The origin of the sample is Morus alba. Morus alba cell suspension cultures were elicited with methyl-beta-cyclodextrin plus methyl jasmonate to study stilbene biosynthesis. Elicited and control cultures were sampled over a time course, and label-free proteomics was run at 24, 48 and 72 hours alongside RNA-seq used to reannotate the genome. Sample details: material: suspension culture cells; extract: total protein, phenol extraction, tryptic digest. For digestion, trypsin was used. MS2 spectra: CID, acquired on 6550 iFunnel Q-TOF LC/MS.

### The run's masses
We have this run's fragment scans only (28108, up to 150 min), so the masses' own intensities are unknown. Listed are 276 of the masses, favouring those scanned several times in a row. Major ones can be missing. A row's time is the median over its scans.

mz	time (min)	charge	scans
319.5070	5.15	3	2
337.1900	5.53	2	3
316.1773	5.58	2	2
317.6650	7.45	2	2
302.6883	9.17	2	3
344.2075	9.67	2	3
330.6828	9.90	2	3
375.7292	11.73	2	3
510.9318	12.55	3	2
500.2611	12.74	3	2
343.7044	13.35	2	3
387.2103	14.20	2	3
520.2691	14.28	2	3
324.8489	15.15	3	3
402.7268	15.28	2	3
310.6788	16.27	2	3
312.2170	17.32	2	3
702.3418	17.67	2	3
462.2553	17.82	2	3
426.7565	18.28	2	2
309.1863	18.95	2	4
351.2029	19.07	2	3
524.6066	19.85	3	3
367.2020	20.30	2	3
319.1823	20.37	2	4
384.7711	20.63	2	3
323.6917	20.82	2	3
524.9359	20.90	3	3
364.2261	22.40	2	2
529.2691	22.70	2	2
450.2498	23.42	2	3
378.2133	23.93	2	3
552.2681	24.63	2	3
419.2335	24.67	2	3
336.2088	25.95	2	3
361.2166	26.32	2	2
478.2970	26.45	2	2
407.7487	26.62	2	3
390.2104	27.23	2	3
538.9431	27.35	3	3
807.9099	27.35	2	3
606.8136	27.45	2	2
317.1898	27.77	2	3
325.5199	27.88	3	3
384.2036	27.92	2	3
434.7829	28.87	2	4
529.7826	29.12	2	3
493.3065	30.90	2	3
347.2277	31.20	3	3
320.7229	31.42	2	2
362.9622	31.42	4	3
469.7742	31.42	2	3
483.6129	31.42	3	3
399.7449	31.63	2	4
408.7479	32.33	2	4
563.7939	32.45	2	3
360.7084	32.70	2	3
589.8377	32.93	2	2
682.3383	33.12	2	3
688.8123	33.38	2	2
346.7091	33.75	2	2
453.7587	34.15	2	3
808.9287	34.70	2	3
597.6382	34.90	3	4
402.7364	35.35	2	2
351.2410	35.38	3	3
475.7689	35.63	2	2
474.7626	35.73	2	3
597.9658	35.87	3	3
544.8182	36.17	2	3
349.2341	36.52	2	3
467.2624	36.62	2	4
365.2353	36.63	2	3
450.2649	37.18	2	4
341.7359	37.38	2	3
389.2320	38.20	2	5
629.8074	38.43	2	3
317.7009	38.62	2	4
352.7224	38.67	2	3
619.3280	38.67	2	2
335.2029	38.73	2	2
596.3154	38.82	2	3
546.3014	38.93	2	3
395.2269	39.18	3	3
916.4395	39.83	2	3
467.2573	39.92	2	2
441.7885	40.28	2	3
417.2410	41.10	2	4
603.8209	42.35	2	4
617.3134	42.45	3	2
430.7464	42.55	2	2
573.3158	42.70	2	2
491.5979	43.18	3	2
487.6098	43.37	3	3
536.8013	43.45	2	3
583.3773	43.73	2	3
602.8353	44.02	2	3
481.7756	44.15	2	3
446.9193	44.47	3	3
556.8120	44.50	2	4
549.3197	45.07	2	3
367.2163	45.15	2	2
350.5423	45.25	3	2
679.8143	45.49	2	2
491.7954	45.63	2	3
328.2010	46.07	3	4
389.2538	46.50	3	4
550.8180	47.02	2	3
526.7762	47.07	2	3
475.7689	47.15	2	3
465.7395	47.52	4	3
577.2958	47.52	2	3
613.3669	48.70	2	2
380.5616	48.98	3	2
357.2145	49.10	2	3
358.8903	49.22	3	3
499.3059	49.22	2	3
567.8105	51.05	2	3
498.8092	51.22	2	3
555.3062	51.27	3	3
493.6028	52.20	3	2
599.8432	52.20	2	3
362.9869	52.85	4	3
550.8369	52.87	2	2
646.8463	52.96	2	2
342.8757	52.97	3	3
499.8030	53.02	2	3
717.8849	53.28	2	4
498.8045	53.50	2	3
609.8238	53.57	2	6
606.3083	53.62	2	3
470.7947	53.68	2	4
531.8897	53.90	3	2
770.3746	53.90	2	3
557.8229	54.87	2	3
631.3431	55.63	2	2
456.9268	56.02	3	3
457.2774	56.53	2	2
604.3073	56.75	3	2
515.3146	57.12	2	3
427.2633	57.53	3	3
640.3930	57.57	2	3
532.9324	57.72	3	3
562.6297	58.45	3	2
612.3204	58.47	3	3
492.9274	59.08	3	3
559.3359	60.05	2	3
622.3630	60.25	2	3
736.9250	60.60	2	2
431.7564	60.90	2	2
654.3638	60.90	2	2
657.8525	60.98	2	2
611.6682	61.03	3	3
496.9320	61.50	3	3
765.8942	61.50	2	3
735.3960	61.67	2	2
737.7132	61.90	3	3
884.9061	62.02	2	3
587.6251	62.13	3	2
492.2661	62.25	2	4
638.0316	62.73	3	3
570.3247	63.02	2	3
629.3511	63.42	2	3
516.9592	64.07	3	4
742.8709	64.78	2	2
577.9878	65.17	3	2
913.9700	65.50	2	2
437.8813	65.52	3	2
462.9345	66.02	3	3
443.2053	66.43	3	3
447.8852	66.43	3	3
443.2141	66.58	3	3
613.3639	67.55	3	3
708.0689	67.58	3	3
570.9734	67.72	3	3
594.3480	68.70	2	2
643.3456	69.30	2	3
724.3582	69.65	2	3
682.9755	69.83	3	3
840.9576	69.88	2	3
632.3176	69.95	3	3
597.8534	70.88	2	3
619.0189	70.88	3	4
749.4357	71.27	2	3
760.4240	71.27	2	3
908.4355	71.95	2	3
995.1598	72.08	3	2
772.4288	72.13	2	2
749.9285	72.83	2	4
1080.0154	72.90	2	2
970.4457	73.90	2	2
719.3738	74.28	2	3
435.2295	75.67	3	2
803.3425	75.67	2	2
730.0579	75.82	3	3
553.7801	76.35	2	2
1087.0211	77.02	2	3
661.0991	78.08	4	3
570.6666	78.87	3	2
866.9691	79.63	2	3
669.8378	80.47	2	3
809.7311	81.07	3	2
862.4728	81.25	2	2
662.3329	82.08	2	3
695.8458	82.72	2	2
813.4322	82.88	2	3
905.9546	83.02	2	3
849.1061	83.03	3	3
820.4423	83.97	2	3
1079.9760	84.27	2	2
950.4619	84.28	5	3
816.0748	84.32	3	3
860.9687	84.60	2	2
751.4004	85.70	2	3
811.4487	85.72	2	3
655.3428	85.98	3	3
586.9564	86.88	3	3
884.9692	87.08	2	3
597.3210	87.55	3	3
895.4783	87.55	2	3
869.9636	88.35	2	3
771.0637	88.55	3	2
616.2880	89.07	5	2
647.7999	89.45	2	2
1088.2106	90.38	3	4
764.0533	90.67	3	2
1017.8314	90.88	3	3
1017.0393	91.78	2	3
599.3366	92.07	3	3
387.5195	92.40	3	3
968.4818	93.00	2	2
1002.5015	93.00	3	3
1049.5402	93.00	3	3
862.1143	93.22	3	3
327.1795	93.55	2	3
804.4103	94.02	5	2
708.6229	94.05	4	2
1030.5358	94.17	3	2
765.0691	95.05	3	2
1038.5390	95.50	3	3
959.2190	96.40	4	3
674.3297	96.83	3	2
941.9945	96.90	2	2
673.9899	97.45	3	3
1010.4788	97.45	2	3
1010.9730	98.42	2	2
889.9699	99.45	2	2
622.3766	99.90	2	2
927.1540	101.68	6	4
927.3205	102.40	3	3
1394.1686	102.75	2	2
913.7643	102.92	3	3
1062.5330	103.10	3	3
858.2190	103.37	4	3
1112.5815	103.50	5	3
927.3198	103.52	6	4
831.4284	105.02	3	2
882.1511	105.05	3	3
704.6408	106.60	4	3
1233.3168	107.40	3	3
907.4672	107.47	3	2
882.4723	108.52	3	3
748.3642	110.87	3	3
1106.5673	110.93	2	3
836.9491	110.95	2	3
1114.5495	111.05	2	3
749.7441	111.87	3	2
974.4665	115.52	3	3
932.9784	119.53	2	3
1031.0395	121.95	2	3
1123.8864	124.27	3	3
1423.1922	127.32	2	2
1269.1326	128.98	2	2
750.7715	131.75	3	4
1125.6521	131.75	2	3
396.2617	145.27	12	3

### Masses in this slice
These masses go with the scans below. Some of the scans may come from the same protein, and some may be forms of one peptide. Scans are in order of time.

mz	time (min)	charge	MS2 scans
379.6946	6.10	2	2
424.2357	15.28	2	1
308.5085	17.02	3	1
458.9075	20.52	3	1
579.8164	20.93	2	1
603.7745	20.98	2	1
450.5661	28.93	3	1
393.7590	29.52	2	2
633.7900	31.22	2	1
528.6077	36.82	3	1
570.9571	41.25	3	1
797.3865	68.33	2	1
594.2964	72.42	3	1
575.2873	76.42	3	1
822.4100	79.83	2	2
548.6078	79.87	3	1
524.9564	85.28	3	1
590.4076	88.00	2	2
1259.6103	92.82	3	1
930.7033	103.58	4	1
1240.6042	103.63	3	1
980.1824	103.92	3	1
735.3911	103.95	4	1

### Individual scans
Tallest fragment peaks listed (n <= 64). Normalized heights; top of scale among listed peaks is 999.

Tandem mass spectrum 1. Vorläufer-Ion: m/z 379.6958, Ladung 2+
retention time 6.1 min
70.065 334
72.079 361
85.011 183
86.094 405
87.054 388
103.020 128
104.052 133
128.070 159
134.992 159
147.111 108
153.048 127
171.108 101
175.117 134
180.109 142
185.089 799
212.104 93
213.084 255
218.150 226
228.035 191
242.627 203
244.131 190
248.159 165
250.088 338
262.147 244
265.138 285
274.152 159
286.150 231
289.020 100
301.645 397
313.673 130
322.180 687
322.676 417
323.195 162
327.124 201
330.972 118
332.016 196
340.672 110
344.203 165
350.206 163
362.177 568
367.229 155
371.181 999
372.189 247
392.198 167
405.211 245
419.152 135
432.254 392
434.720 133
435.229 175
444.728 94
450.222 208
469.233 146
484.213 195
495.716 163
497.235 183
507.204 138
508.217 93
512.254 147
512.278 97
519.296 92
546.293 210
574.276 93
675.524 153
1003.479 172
Leading candidate: DPNGISR 98%
From: Polyadenylate-binding protein (L484_027495, W9RY32, Morus notabilis)
Peak annotations: 371.181 (p-17(2+)); 185.089 (a2); 322.180 (y6(2+)); 86.094 (L/I immonium); 432.254 (y4); 87.054 (N immonium); 70.065 (P immonium); 265.138 (y5-17(2+)); 213.084 (b2); 262.147 (y2); 546.293 (y5); 327.124 (b3); 497.235 (b5); 469.233 (a5); 175.117 (y1); 313.673 (y6-17(2+))

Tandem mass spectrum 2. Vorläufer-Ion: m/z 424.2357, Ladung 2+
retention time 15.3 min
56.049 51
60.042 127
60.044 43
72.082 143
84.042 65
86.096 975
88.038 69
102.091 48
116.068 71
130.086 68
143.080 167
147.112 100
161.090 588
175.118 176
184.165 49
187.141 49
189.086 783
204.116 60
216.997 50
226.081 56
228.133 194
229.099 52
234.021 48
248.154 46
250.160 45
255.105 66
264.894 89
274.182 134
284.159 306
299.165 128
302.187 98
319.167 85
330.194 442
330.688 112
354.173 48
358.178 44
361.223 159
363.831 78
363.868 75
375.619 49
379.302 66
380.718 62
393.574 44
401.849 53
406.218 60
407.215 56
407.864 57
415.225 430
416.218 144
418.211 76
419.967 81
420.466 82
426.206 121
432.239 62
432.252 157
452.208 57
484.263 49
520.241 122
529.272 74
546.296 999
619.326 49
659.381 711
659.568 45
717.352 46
Leading candidate: STINASVR 99%
From: Pyruvate dehydrogenase E1 component subunit beta (L484_017497, W9QLJ3, Morus notabilis)
Peak annotations: 546.296 (y5); 86.096 (L/I immonium); 189.086 (b2); 659.381 (y6); 161.090 (a2); 330.194 (y6(2+)); 415.225 (p-18(2+)); 284.159 (b3-18); 228.133 (IN internal); 175.118 (y1); 361.223 (y3); 432.252 (y4); 416.218 (b4); 72.082 (V immonium); 529.272 (y5-17); 380.718 (y7(2+)); 60.044 (a1)

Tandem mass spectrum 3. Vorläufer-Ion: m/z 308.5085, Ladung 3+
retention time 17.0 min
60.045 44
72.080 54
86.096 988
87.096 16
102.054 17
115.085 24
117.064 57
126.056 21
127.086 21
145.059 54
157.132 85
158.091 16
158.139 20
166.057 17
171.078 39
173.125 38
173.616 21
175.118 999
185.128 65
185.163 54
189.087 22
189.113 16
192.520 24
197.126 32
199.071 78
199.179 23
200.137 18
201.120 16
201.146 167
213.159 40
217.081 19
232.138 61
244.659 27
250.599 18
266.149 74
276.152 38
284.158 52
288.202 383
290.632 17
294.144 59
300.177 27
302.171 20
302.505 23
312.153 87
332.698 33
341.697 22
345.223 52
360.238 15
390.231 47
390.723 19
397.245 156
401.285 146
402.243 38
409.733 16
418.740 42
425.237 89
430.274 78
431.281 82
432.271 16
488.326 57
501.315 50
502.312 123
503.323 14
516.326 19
Leading candidate: SGPHSIIGR 95%
From: superoxide dismutase (L484_010230, W9RSS6, Morus notabilis)
Peak annotations: 175.118 (y1); 86.096 (L/I immonium); 232.138 (y2); 117.064 (a2); 145.059 (b2); 345.223 (y3); 390.231 (y7(2+)); 60.045 (a1); 418.740 (y8(2+)); 332.698 (y6-18(2+)); 302.505 (p-18(3+)); 341.697 (y6(2+)); 158.091 (y1-17); 409.733 (y8-18(2+))

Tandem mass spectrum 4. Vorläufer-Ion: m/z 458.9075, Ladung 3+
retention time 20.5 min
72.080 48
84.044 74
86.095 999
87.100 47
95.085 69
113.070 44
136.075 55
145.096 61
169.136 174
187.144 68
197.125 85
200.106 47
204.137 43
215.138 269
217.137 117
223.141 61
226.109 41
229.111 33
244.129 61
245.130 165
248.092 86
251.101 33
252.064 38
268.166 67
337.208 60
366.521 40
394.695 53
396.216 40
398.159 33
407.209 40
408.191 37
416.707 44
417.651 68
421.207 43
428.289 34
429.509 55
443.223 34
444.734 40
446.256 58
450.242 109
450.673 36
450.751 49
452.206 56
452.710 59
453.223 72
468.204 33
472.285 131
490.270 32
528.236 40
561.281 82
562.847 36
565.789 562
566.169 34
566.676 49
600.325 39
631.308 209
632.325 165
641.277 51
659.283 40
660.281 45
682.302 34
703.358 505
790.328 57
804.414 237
Leading candidate: IMYSHRDPSIR 90%
From: Polyadenylate-binding protein (L484_027495, W9RY32, Morus notabilis)
Peak annotations: 86.095 (L/I immonium); 565.789 (y9(2+)); 631.308 (y10(2+)); 245.130 (b2); 472.285 (y4); 217.137 (a2); 453.223 (p-17(3+)); 452.710 (b7(2+) iso1); 452.206 (b7(2+)); 136.075 (Y immonium); 394.695 (b6(2+)); 87.100 (L/I immonium iso1); 421.207 (y10(3+)); 408.191 (b3)

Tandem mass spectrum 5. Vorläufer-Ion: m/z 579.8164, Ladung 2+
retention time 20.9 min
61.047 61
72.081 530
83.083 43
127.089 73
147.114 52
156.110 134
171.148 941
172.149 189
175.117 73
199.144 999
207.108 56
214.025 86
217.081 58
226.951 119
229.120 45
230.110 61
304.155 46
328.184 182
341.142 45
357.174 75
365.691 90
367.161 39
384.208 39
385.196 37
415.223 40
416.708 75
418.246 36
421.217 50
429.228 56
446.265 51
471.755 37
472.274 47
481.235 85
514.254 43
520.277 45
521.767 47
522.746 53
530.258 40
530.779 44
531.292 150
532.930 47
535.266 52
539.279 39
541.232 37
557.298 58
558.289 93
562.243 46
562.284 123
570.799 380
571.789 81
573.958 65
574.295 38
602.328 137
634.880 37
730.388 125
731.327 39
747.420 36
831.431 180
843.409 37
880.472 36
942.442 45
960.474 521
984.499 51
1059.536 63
Leading candidate: VVETQANLER 90%
From: Nuclear pore glycoprotein p62 (L484_021801, W9QHK9, Morus notabilis)
Peak annotations: 199.144 (b2); 171.148 (a2); 72.081 (V immonium); 960.474 (y8); 570.799 (p-18(2+)); 328.184 (b3); 831.431 (y7); 531.292 (y4); 602.328 (y5); 730.388 (y6); 365.691 (y6(2+)); 357.174 (NLE internal); 175.117 (y1); 1059.536 (y9); 557.298 (b5); 429.228 (b4); 984.499 (b9); 521.767 (y9-17(2+)); 229.120 (VE internal); 514.254 (y4-17); 539.279 (b5-18)

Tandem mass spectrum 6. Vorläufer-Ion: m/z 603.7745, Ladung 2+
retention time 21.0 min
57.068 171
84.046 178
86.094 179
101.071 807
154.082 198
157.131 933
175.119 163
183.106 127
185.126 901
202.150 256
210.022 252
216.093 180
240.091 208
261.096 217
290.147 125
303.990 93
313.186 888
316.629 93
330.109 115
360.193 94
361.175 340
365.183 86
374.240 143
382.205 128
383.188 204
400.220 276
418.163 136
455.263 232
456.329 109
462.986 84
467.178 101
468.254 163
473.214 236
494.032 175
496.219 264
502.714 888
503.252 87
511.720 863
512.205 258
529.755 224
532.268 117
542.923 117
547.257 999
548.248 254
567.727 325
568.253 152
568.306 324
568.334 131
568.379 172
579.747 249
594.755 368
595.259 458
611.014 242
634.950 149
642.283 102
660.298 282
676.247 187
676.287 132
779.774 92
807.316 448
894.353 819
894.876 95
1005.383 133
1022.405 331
Leading candidate: ALQSMEGEADR 99%
From: Nuclear pore glycoprotein p62 (L484_021801, W9QHK9, Morus notabilis)
Peak annotations: 547.257 (y5); 157.131 (a2); 185.126 (b2); 313.186 (b3); 502.714 (y9-18(2+)); 511.720 (y9(2+)); 894.353 (y8); 101.071 (Q immonium); 595.259 (p-17(2+)); 807.316 (y7); 1022.405 (y9); 660.298 (b6); 400.220 (b4); 383.188 (b4-17); 86.094 (L/I immonium); 175.119 (y1); 568.253 (y10(2+)); 1005.383 (y9-17); 676.287 (y6); 382.205 (b4-18); 290.147 (y2); 642.283 (b6-18)

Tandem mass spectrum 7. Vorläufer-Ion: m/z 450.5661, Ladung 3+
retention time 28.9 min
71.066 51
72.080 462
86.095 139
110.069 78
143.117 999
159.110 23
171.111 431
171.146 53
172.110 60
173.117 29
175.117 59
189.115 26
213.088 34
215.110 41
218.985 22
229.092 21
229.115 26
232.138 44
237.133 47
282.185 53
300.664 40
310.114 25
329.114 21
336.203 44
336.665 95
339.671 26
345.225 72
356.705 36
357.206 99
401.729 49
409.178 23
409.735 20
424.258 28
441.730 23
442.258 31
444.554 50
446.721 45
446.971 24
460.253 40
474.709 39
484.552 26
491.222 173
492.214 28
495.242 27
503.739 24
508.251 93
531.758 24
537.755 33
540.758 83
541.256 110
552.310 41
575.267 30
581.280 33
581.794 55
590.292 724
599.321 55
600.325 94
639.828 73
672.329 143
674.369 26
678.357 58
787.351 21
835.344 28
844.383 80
Leading candidate: AVVVHGDPDDLGR 99%
From: superoxide dismutase (L484_010230, W9RSS6, Morus notabilis)
Peak annotations: 143.117 (a2); 590.292 (y11(2+)); 72.080 (V immonium); 171.111 (b2); 491.222 (y9(2+)); 672.329 (y6); 86.095 (L/I immonium); 541.256 (y10(2+) iso1); 336.665 (y6(2+)); 540.758 (y10(2+)); 844.383 (y8); 110.069 (H immonium); 639.828 (y12(2+)); 345.225 (y3); 175.117 (y1); 678.357 (b7); 444.554 (p-18(3+)); 237.133 (VH internal); 232.138 (y2); 336.203 (VVH internal); 215.110 (y2-17); 460.253 (y4); 213.088 (DP internal); 581.280 (y11-18(2+)); 575.267 (y5); 173.117 (y3(2+)); 310.114 (HGD internal); 531.758 (y10-18(2+)); 787.351 (y7)

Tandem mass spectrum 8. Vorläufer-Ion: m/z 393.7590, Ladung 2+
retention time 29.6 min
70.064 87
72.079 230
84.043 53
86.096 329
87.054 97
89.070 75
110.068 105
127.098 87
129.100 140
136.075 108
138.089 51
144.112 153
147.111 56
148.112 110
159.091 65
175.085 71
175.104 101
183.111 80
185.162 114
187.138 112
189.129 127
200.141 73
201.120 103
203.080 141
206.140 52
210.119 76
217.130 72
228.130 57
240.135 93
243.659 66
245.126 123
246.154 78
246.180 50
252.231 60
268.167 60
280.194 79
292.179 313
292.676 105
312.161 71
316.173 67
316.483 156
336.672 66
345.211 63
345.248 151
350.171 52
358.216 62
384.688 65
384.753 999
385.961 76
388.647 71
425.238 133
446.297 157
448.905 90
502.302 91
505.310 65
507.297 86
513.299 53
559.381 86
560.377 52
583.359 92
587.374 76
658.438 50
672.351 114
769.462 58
Leading candidate: QVLTVVK 60%; QVLSLVK 25%
The evidence is split between these peptides.
From: Thioredoxin domain-containing protein 9-like protein (L484_011499, W9RH59, Morus notabilis), if the peptide is right
Peak annotations, assuming the first: 384.753 (p-18(2+)); 86.096 (L/I immonium); 72.079 (V immonium); 446.297 (y4); 345.248 (y3); 425.238 (b4-17); 559.381 (y5); 280.194 (y5(2+)); 210.119 (b2-18); 200.141 (a2); 228.130 (b2); 147.111 (y1); 84.043 (Q-17 immonium); 658.438 (y6); 246.180 (y2)

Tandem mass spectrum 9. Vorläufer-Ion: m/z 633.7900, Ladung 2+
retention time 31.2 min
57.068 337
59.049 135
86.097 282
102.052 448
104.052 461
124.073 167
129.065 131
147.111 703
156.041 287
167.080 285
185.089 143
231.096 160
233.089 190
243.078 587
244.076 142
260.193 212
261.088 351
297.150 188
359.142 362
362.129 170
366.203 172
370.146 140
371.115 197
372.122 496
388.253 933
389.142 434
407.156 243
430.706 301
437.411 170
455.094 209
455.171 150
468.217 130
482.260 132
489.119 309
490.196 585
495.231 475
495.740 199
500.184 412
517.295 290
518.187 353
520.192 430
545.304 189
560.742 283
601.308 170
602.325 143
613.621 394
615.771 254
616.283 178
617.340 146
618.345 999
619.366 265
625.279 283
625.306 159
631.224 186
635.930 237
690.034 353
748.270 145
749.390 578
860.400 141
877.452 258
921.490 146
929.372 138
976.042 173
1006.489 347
Leading candidate: EMEQMTEQIK 99%
From: Nuclear pore glycoprotein p62 (L484_021801, W9QHK9, Morus notabilis)
Peak annotations: 618.345 (y5); 388.253 (y3); 147.111 (y1); 243.078 (b2-18); 490.196 (a4); 749.390 (y6); 372.122 (b3-18); 495.231 (y8-17(2+)); 104.052 (M immonium); 500.184 (b4-18); 518.187 (b4); 261.088 (b2); 1006.489 (y8); 430.706 (y7-17(2+)); 517.295 (y4); 625.279 (p-17(2+)); 560.742 (y9-17(2+)); 86.097 (L/I immonium); 877.452 (y7); 260.193 (y2); 233.089 (a2); 631.224 (b5-18); 362.129 (a3); 601.308 (y5-17); 231.096 (TE internal); 860.400 (y7-17)

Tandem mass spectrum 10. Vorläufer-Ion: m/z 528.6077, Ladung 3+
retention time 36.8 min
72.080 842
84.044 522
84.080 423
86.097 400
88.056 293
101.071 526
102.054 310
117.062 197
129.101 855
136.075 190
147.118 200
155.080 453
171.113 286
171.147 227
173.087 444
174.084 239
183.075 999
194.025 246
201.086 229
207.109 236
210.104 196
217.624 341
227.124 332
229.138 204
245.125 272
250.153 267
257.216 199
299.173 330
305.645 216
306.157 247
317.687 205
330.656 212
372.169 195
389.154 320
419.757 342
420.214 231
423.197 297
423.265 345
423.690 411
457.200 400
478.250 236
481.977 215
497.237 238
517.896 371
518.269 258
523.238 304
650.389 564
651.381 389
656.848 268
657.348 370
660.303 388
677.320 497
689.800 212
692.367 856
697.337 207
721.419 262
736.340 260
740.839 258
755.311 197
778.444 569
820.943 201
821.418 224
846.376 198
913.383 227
Leading candidate: EAADKYQGANLYIK 90%
From: Polyadenylate-binding protein (L484_027495, W9RY32, Morus notabilis)
Peak annotations: 183.075 (b2-18); 692.367 (y12(2+)); 129.101 (y1-18); 778.444 (y7); 650.389 (y5); 101.071 (Q immonium); 84.044 (E-18 immonium); 84.080 (K-17 immonium); 423.690 (b8-17(2+)); 86.097 (L/I immonium); 660.303 (b6-18); 657.348 (y11(2+) iso1); 423.265 (y3); 299.173 (ANL internal); 102.054 (a1); 423.197 (b8-18(2+)); 656.848 (y11(2+)); 721.419 (y6); 497.237 (b5-18); 201.086 (b2); 330.656 (b6-18(2+)); 846.376 (b8-17); 136.075 (Y immonium)

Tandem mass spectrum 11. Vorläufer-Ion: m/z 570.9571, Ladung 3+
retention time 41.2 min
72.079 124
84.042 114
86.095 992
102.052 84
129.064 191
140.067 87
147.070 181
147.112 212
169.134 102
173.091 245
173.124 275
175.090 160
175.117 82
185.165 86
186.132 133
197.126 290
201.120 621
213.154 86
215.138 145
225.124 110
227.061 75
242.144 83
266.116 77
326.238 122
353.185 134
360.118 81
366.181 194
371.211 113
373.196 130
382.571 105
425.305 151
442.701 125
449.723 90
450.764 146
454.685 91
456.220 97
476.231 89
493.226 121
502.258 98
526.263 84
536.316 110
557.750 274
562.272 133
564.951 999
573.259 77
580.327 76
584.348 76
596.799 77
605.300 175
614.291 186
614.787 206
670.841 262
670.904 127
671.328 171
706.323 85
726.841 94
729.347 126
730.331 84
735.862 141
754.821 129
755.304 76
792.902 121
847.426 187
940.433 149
Leading candidate: QLELIETHQEEVDK 90%
From: Nuclear pore glycoprotein p62 (L484_021801, W9QHK9, Morus notabilis)
Peak annotations: 564.951 (p-18(3+)); 86.095 (L/I immonium); 557.750 (y9(2+)); 670.841 (y11(2+)); 147.112 (y1); 614.787 (y10(2+) iso1); 614.291 (y10(2+)); 353.185 (b3-18); 729.347 (y6-18); 442.701 (y7(2+)); 72.079 (V immonium); 493.226 (y8(2+)); 225.124 (b2-17); 726.841 (y12-17(2+)); 730.331 (y6-17); 242.144 (b2); 580.327 (b5-17)

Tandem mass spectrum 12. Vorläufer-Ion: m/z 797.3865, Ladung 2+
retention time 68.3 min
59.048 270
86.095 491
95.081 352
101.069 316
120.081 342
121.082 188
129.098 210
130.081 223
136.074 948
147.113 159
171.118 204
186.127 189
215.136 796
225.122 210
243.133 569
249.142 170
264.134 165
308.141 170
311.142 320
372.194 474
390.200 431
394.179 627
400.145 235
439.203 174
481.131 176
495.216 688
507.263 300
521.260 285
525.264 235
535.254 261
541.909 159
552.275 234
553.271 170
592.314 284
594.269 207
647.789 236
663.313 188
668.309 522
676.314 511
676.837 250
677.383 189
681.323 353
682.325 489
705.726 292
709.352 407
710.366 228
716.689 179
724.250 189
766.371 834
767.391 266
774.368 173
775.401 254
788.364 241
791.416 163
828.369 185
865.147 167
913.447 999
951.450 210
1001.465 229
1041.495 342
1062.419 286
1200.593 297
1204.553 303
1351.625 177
Leading candidate: ELFYQFGTITSC(+57.02)K 99%
From: Polyadenylate-binding protein (L484_027495, W9RY32, Morus notabilis)
Peak annotations: 913.447 (y8); 136.074 (Y immonium); 766.371 (y7); 215.136 (a2); 495.216 (y4); 394.179 (y3); 243.133 (b2); 676.314 (y11(2+)); 86.095 (L/I immonium); 372.194 (b3-18); 390.200 (b3); 709.352 (y6); 681.323 (b5); 1041.495 (y9); 120.081 (F immonium); 101.069 (Q immonium); 1204.553 (y10); 1200.593 (b10); 521.260 (y9(2+)); 535.254 (b4-18); 788.364 (p-18(2+)); 225.122 (b2-18); 594.269 (y10-17(2+)); 663.313 (b5-18); 1351.625 (y11); 553.271 (b4); 147.113 (y1)

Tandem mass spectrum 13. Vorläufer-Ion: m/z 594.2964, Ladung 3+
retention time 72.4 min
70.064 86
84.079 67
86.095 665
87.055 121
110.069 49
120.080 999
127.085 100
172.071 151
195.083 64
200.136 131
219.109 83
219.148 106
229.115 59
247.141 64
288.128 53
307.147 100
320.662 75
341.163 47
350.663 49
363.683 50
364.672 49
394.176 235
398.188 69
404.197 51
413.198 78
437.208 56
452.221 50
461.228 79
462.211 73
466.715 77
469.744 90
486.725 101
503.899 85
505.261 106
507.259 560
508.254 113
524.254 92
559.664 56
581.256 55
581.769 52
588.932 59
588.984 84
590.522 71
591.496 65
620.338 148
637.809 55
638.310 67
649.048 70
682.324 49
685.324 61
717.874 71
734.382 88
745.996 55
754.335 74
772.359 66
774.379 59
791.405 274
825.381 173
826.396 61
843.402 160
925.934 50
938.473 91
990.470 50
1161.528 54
Leading candidate: ALHDTFSAFGNILSC(+57.02)K 99%
From: Polyadenylate-binding protein (L484_027495, W9RY32, Morus notabilis)
Peak annotations: 120.080 (F immonium); 86.095 (L/I immonium); 507.259 (y4); 791.405 (y7); 394.176 (y3); 825.381 (b8-18); 843.402 (b8); 172.071 (GN internal); 620.338 (y5); 87.055 (N immonium); 505.261 (y9(2+)); 486.725 (b9-18(2+)); 307.147 (y2); 524.254 (b10(2+)); 938.473 (y8); 469.744 (y8(2+)); 734.382 (y6); 219.109 (b4(2+)); 461.228 (y8-17(2+)); 413.198 (b8-18(2+)); 84.079 (K-17 immonium); 638.310 (b12(2+) iso1); 772.359 (b7); 685.324 (b6); 774.379 (y7-17); 437.208 (b4); 637.809 (b12(2+)); 1161.528 (b11); 990.470 (b9); 110.069 (H immonium)

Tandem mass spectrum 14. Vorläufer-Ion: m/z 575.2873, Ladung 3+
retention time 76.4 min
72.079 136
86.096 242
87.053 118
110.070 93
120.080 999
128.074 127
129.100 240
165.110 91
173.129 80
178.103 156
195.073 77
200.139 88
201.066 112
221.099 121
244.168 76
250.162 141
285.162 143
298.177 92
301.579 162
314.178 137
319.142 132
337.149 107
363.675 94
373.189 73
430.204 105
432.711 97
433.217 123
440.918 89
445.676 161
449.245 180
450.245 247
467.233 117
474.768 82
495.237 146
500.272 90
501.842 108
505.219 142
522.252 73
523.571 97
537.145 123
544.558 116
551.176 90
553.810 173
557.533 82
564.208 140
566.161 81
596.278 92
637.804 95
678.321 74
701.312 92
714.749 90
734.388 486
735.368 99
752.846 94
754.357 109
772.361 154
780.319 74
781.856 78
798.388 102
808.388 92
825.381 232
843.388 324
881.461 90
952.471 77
Relative to scan 13, this peptide measures about 57.03 Da lighter. The peaks in common include scan 13's b7, b8 and b12(2+). Moved by the same mass: scan 13's y3 to 337.149, y7 to 734.388, y8 to 881.461.
Leading candidate: ALHDTFSAFGNILSCK 70%
From: Polyadenylate-binding protein (L484_027495, W9RY32, Morus notabilis), if the peptide is right
Peak annotations: 120.080 (F immonium); 734.388 (y7); 843.388 (b8); 450.245 (y4); 86.096 (L/I immonium); 825.381 (b8-18); 772.361 (b7); 319.142 (y3-18); 433.217 (y4-17); 754.357 (b7-18); 337.149 (y3); 432.711 (y8-17(2+)); 637.804 (b12(2+)); 110.070 (H immonium); 881.461 (y8)

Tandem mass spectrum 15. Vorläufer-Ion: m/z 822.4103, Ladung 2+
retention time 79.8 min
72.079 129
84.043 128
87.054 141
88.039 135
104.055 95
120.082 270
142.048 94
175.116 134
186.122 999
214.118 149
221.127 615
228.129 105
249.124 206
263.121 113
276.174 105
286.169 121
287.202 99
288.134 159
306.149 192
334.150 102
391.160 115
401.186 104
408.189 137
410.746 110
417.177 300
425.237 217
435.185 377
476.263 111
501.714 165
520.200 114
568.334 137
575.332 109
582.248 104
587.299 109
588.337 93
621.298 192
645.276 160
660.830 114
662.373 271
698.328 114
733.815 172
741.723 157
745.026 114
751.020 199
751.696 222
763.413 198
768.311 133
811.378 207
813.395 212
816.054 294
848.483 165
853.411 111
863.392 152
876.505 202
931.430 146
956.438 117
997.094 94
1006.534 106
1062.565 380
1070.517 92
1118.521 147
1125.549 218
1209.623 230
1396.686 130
Leading candidate: TFGEFGELTSVAVMR 99%
From: Polyadenylate-binding protein (L484_027495, W9RY32, Morus notabilis)
Peak annotations: 221.127 (a2); 1062.565 (y10); 435.185 (b4); 417.177 (b4-18); 662.373 (y6); 120.082 (F immonium); 1209.623 (y11); 813.395 (p-18(2+)); 249.124 (b2); 876.505 (y8); 763.413 (y7); 306.149 (b3); 288.134 (b3-18); 863.392 (b8-18); 175.116 (y1); 768.311 (b7); 72.079 (V immonium); 84.043 (E-18 immonium); 391.160 (GEFG internal); 660.830 (y12-18(2+)); 476.263 (y4); 575.332 (y5); 582.248 (b5); 104.055 (M immonium)

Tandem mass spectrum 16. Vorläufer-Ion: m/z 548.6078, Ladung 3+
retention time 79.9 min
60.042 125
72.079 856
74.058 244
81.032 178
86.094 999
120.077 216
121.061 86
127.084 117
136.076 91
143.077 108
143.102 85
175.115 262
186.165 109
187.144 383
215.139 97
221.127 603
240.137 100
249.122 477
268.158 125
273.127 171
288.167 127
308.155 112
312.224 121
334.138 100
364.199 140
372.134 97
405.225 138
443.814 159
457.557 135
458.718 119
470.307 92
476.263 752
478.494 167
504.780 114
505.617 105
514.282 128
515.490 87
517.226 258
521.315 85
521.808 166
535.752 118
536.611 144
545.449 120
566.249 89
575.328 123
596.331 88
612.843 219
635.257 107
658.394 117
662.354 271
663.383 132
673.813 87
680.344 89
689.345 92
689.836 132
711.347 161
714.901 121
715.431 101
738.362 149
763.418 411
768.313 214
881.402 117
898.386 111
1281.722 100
Same neutral mass as scan 15, in a different charge state and at about the same time. Shared peaks include that scan's b2, b7, y1, y4, y5 and y7.
Leading candidate: TFGEFGELTSVAVMR 99%
From: Polyadenylate-binding protein (L484_027495, W9RY32, Morus notabilis)
Peak annotations: 86.094 (L/I immonium); 72.079 (V immonium); 476.263 (y4); 221.127 (a2); 249.122 (b2); 763.418 (y7); 187.144 (LT-28 internal); 662.354 (y6); 175.115 (y1); 74.058 (a1); 768.313 (b7); 405.225 (y3); 689.836 (y13-17(2+)); 288.167 (y5(2+)); 575.328 (y5); 881.402 (b8); 334.138 (FGE internal); 215.139 (LT internal); 689.345 (y13-18(2+))

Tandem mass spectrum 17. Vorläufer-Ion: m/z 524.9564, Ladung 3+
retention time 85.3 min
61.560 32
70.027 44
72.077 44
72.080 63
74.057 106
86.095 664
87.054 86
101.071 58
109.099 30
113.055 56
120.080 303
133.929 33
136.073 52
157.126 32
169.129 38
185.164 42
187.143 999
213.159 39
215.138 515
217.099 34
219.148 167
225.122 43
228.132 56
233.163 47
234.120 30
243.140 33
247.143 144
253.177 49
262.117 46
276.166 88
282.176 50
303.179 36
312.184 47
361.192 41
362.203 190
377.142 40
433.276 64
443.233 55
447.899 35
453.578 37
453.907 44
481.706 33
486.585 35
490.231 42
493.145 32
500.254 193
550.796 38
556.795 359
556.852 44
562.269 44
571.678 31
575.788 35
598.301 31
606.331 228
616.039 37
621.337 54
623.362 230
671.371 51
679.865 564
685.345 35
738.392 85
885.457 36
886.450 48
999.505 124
Leading candidate: TLFVINFDPLHTR 99%
From: Arginine/serine-rich-splicing factor RSP31 (L484_023468, W9S2E8, Morus notabilis)
Peak annotations: 187.143 (a2); 86.095 (L/I immonium); 679.865 (y11(2+)); 215.138 (b2); 556.795 (y9(2+)); 120.080 (F immonium); 623.362 (y5); 606.331 (y10(2+)); 500.254 (y8(2+)); 362.203 (b3); 219.148 (FV-28 internal); 247.143 (FV internal); 999.505 (y8); 276.166 (y2); 87.054 (N immonium); 738.392 (y6); 72.080 (V immonium); 228.132 (IN internal); 443.233 (y7(2+)); 671.371 (b6-17); 312.184 (y5(2+)); 262.117 (NF internal); 490.231 (INFD internal); 185.164 (VI-28 internal); 213.159 (VI internal); 453.578 (y11(3+)); 885.457 (y7); 303.179 (y5-18(2+))

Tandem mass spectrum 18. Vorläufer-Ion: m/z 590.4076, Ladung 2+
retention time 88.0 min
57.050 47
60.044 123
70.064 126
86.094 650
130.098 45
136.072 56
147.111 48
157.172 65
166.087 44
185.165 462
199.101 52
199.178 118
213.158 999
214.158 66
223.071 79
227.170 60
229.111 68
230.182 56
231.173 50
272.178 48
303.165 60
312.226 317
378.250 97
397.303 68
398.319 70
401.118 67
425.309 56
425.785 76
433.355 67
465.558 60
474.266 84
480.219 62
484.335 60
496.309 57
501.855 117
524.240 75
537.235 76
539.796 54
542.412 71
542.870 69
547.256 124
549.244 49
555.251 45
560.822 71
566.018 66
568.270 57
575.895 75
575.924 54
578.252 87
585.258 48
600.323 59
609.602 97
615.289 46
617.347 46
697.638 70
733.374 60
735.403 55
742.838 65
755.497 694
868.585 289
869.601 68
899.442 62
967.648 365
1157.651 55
Leading candidate: IVVLPTIALIK 90%
From: Thioredoxin domain-containing protein 9-like protein (L484_011499, W9RH59, Morus notabilis)
Peak annotations: 213.158 (b2); 755.497 (y7); 86.094 (L/I immonium); 185.165 (a2); 967.648 (y9); 312.226 (b3); 868.585 (y8); 70.064 (P immonium); 378.250 (y7(2+)); 425.785 (y8-18(2+)); 496.309 (PTIAL internal); 425.309 (b4); 147.111 (y1)

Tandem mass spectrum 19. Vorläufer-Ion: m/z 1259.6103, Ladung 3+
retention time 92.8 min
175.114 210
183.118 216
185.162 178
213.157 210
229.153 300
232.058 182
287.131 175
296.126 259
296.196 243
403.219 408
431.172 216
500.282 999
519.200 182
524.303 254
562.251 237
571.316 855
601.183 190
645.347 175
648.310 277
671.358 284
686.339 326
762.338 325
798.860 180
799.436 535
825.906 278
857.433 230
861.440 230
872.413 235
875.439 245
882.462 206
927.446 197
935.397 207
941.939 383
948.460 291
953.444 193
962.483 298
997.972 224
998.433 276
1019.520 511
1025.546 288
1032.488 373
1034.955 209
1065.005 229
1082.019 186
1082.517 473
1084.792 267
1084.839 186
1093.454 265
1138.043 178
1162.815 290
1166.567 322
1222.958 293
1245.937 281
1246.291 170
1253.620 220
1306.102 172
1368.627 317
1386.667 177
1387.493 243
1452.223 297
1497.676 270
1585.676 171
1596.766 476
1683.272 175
Leading candidate: LVTVEEGFPQHGVGAEIC(+57.02)ASVVEDSFGYLDAPVER 99%
From: Pyruvate dehydrogenase E1 component subunit beta (L484_017497, W9QLJ3, Morus notabilis)
Peak annotations: 500.282 (y4); 571.316 (y5); 799.436 (y7); 1019.520 (y9); 1596.766 (y14); 1082.517 (b21-17(2+)); 1032.488 (b20-18(2+)); 686.339 (y6); 1166.567 (y10); 1368.627 (y12); 962.483 (y8); 671.358 (b6); 825.906 (b16(2+)); 1497.676 (y13); 524.303 (b5-18); 875.439 (b8); 296.196 (b3-18); 857.433 (b8-18); 997.972 (b19(2+)); 1253.620 (y11); 431.172 (VEDS internal); 175.114 (y1); 213.157 (b2); 882.462 (b17(2+)); 927.446 (y17(2+)); 953.444 (b18-18(2+)); 1082.019 (b21-18(2+)); 798.860 (y14(2+)); 185.162 (a2); 287.131 (y2-17); 1306.102 (b25(2+))

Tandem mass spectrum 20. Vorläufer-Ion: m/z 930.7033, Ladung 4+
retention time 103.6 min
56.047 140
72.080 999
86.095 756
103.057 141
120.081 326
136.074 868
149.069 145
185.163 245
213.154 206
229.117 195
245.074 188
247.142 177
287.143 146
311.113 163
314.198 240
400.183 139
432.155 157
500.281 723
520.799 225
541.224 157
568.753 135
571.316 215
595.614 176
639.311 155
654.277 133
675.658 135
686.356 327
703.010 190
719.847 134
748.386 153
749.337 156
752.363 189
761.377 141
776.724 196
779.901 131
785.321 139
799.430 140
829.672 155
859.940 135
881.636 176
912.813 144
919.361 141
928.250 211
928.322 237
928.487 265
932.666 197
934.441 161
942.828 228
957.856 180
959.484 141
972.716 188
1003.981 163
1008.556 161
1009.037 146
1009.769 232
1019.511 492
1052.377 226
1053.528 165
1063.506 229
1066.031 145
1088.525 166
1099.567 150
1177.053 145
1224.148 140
Against scan 19, this peptide measures about 57.02 Da lighter. The peaks in common include scan 19's y4, y5, y6, y7 and y9.
Leading candidate: LVTVEEGFPQHGVGAEICASVVEDSFGYLDAPVER 60%
From: Pyruvate dehydrogenase E1 component subunit beta (L484_017497, W9QLJ3, Morus notabilis), if the peptide is right
Peak annotations: 72.080 (V immonium); 136.074 (Y immonium); 86.095 (L/I immonium); 500.281 (y4); 1019.511 (y9); 686.356 (y6); 120.081 (F immonium); 185.163 (a2); 571.316 (y5); 229.117 (VE internal); 245.074 (ED internal); 1053.528 (b21-18(2+)); 1003.981 (b20-18(2+)); 749.337 (y13(2+)); 639.311 (b12-17(2+)); 761.377 (b15(2+)); 799.430 (y7)

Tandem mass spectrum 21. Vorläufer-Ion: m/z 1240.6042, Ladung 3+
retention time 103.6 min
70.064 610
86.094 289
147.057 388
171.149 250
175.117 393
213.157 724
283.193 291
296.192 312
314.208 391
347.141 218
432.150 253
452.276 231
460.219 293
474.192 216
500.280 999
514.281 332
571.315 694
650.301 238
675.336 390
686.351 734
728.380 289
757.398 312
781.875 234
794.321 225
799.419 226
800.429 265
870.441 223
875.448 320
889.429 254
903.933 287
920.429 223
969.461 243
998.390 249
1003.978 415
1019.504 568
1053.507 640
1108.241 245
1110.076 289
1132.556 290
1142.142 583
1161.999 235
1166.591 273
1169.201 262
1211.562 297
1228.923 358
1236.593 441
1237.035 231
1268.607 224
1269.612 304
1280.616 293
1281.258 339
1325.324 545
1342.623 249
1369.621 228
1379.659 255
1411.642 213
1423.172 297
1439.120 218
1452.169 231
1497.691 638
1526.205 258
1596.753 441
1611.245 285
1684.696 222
Against scan 19, this peptide measures about 57.02 Da lighter. Shared peaks include that scan's y4, y5, y6, y7, y9, y10, y13 and y14. Shifted by that mass, divided by the ion's charge: that scan's b19(2+) to 969.461.
Leading candidate: LVTVEEGFPQHGVGAEICASVVEDSFGYLDAPVER 90%
From: Pyruvate dehydrogenase E1 component subunit beta (L484_017497, W9QLJ3, Morus notabilis)
Peak annotations: 500.280 (y4); 686.351 (y6); 213.157 (b2); 571.315 (y5); 1053.507 (b21-18(2+)); 1497.691 (y13); 70.064 (P immonium); 1019.504 (y9); 1236.593 (y11-17); 1596.753 (y14); 1003.978 (b20-18(2+)); 175.117 (y1); 314.208 (b3); 875.448 (b8); 296.192 (b3-18); 1423.172 (y27(2+)); 728.380 (b7); 86.094 (L/I immonium); 1166.591 (y10); 1379.659 (b27(2+)); 1342.623 (b26-17(2+)); 969.461 (b19(2+)); 1452.169 (b28-18(2+)); 799.419 (y7); 1268.607 (b25-18(2+))

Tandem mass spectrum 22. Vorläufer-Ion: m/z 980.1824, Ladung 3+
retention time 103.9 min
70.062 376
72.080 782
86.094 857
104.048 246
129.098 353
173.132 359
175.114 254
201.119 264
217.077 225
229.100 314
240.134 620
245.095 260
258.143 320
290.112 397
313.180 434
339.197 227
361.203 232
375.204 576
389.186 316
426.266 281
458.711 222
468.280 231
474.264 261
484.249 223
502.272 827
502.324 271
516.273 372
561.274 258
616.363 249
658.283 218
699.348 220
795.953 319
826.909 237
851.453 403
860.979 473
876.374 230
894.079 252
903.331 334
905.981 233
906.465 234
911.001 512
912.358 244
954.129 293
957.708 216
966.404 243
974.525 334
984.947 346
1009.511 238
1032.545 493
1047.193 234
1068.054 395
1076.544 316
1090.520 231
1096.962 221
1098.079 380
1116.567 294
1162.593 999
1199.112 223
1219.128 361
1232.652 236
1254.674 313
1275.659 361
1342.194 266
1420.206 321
Leading candidate: VTGMLLEMDQTEVLHLLESPEALKAK(+43.01) 40%
From: Polyadenylate-binding protein (L484_027495, W9RY32, Morus notabilis), if the peptide is right
Peak annotations: 1162.593 (y20(2+)); 86.094 (L/I immonium); 502.272 (b5); 72.080 (V immonium); 240.134 (b3-18); 911.001 (y16(2+)); 1032.545 (y18(2+)); 1098.079 (y19(2+)); 70.062 (P immonium); 1219.128 (y21(2+)); 1275.659 (b23(2+)); 1420.206 (y25(2+)); 258.143 (b3); 795.953 (y14(2+)); 389.186 (b4); 502.324 (y4); 201.119 (b2); 484.249 (b5-18)

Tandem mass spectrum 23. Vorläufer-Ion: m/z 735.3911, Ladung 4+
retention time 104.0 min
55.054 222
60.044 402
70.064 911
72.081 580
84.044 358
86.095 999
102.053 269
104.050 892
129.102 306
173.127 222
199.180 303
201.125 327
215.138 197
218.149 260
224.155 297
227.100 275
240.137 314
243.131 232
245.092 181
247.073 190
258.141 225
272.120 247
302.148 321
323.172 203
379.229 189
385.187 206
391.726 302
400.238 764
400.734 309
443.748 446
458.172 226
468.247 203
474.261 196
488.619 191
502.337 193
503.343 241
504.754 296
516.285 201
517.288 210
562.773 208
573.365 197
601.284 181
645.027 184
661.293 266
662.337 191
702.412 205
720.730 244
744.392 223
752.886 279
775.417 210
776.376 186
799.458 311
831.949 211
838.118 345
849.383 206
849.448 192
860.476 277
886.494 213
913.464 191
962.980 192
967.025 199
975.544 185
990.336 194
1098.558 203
Leading candidate: VTGMLLEMDQTEVLHLLESPEALK(+43.01)AK 25%; VTGMLLEMDQTEVLHLLESPEALKAK(+43.01) 10%
Same sequence; the site is what is uncertain.
From: Polyadenylate-binding protein (L484_027495, W9RY32, Morus notabilis), if the peptide is right
Peak annotations, assuming the first: 86.095 (L/I immonium); 70.064 (P immonium); 104.050 (M immonium); 400.238 (y7(2+)); 72.081 (V immonium); 443.748 (y8(2+)); 60.044 (S immonium); 84.044 (E-18 immonium); 201.125 (b2); 240.137 (b3-18); 799.458 (y7); 129.102 (y1-18); 391.726 (y7-17(2+)); 860.476 (y15(2+)); 227.100 (PE internal); 102.053 (E immonium); 218.149 (y2); 243.131 (LE internal); 258.141 (b3); 744.392 (b7); 173.127 (a2); 886.494 (y8); 702.412 (y6); 573.365 (y5); 215.138 (LE-28 internal); 502.337 (y4); 913.464 (y24(3+)); 247.073 (MD internal)

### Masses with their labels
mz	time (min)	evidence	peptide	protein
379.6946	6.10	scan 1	DPNGISR	Polyadenylate-binding protein (W9RY32)
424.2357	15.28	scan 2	STINASVR	Pyruvate dehydrogenase E1 component subunit beta (W9QLJ3)
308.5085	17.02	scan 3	SGPHSIIGR	superoxide dismutase (W9RSS6)
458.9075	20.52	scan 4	IMYSHRDPSIR	Polyadenylate-binding protein (W9RY32)
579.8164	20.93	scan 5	VVETQANLER	Nuclear pore glycoprotein p62 (W9QHK9)
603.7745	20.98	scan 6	ALQSMEGEADR	Nuclear pore glycoprotein p62 (W9QHK9)
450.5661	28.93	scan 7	AVVVHGDPDDLGR	superoxide dismutase (W9RSS6)
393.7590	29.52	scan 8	QVLTVVK (uncertain)	Thioredoxin domain-containing protein 9-like protein (W9RH59), if the peptide is right
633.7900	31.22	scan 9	EMEQMTEQIK	Nuclear pore glycoprotein p62 (W9QHK9)
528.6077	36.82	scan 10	EAADKYQGANLYIK	Polyadenylate-binding protein (W9RY32)
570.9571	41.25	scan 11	QLELIETHQEEVDK	Nuclear pore glycoprotein p62 (W9QHK9)
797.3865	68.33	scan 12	ELFYQFGTITSC(+57.02)K	Polyadenylate-binding protein (W9RY32)
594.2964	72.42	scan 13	ALHDTFSAFGNILSC(+57.02)K	Polyadenylate-binding protein (W9RY32)
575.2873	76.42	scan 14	ALHDTFSAFGNILSCK (uncertain)	Polyadenylate-binding protein (W9RY32), if the peptide is right
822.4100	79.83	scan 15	TFGEFGELTSVAVMR	Polyadenylate-binding protein (W9RY32)
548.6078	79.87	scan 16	TFGEFGELTSVAVMR	Polyadenylate-binding protein (W9RY32)
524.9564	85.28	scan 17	TLFVINFDPLHTR	Arginine/serine-rich-splicing factor RSP31 (W9S2E8)
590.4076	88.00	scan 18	IVVLPTIALIK	Thioredoxin domain-containing protein 9-like protein (W9RH59)
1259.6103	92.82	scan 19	LVTVEEGFPQHGVGAEIC(+57.02)ASVVEDSFGYLDAPVER	Pyruvate dehydrogenase E1 component subunit beta (W9QLJ3)
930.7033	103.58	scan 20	LVTVEEGFPQHGVGAEICASVVEDSFGYLDAPVER (uncertain)	Pyruvate dehydrogenase E1 component subunit beta (W9QLJ3), if the peptide is right
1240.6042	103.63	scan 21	LVTVEEGFPQHGVGAEICASVVEDSFGYLDAPVER	Pyruvate dehydrogenase E1 component subunit beta (W9QLJ3)
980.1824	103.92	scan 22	VTGMLLEMDQTEVLHLLESPEALKAK(+43.01) (only a guess)	Polyadenylate-binding protein (W9RY32), if the peptide is right
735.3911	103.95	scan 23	VTGMLLEMDQTEVLHLLESPEALK(+43.01)AK (only a guess)	Polyadenylate-binding protein (W9RY32), if the peptide is right

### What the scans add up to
- Scans 1, 4, 10, 12, 13, 15 and 16: 6 peptides of Polyadenylate-binding protein (L484_027495, W9RY32, Morus notabilis). These scans cover residues 103-113, 133-148, 228-242, 304-317, 330-342 and 346-352 of its 651 residues. Scans 14, 22 and 23 may belong here too.
- Scans 2, 19 and 21: 2 peptides of Pyruvate dehydrogenase E1 component subunit beta (L484_017497, W9QLJ3, Morus notabilis). These scans cover residues 61-68 and 73-107 of its 150 residues. Scan 20 may belong here too.
- Scans 3 and 7: 2 peptides of superoxide dismutase (L484_010230, W9RSS6, Morus notabilis). These scans cover residues 106-127 of its 193 residues.
- Scans 5, 6, 9 and 11: 4 peptides of Nuclear pore glycoprotein p62 (L484_021801, W9QHK9, Morus notabilis). These scans cover residues 99-133 and 164-173 of its 246 residues.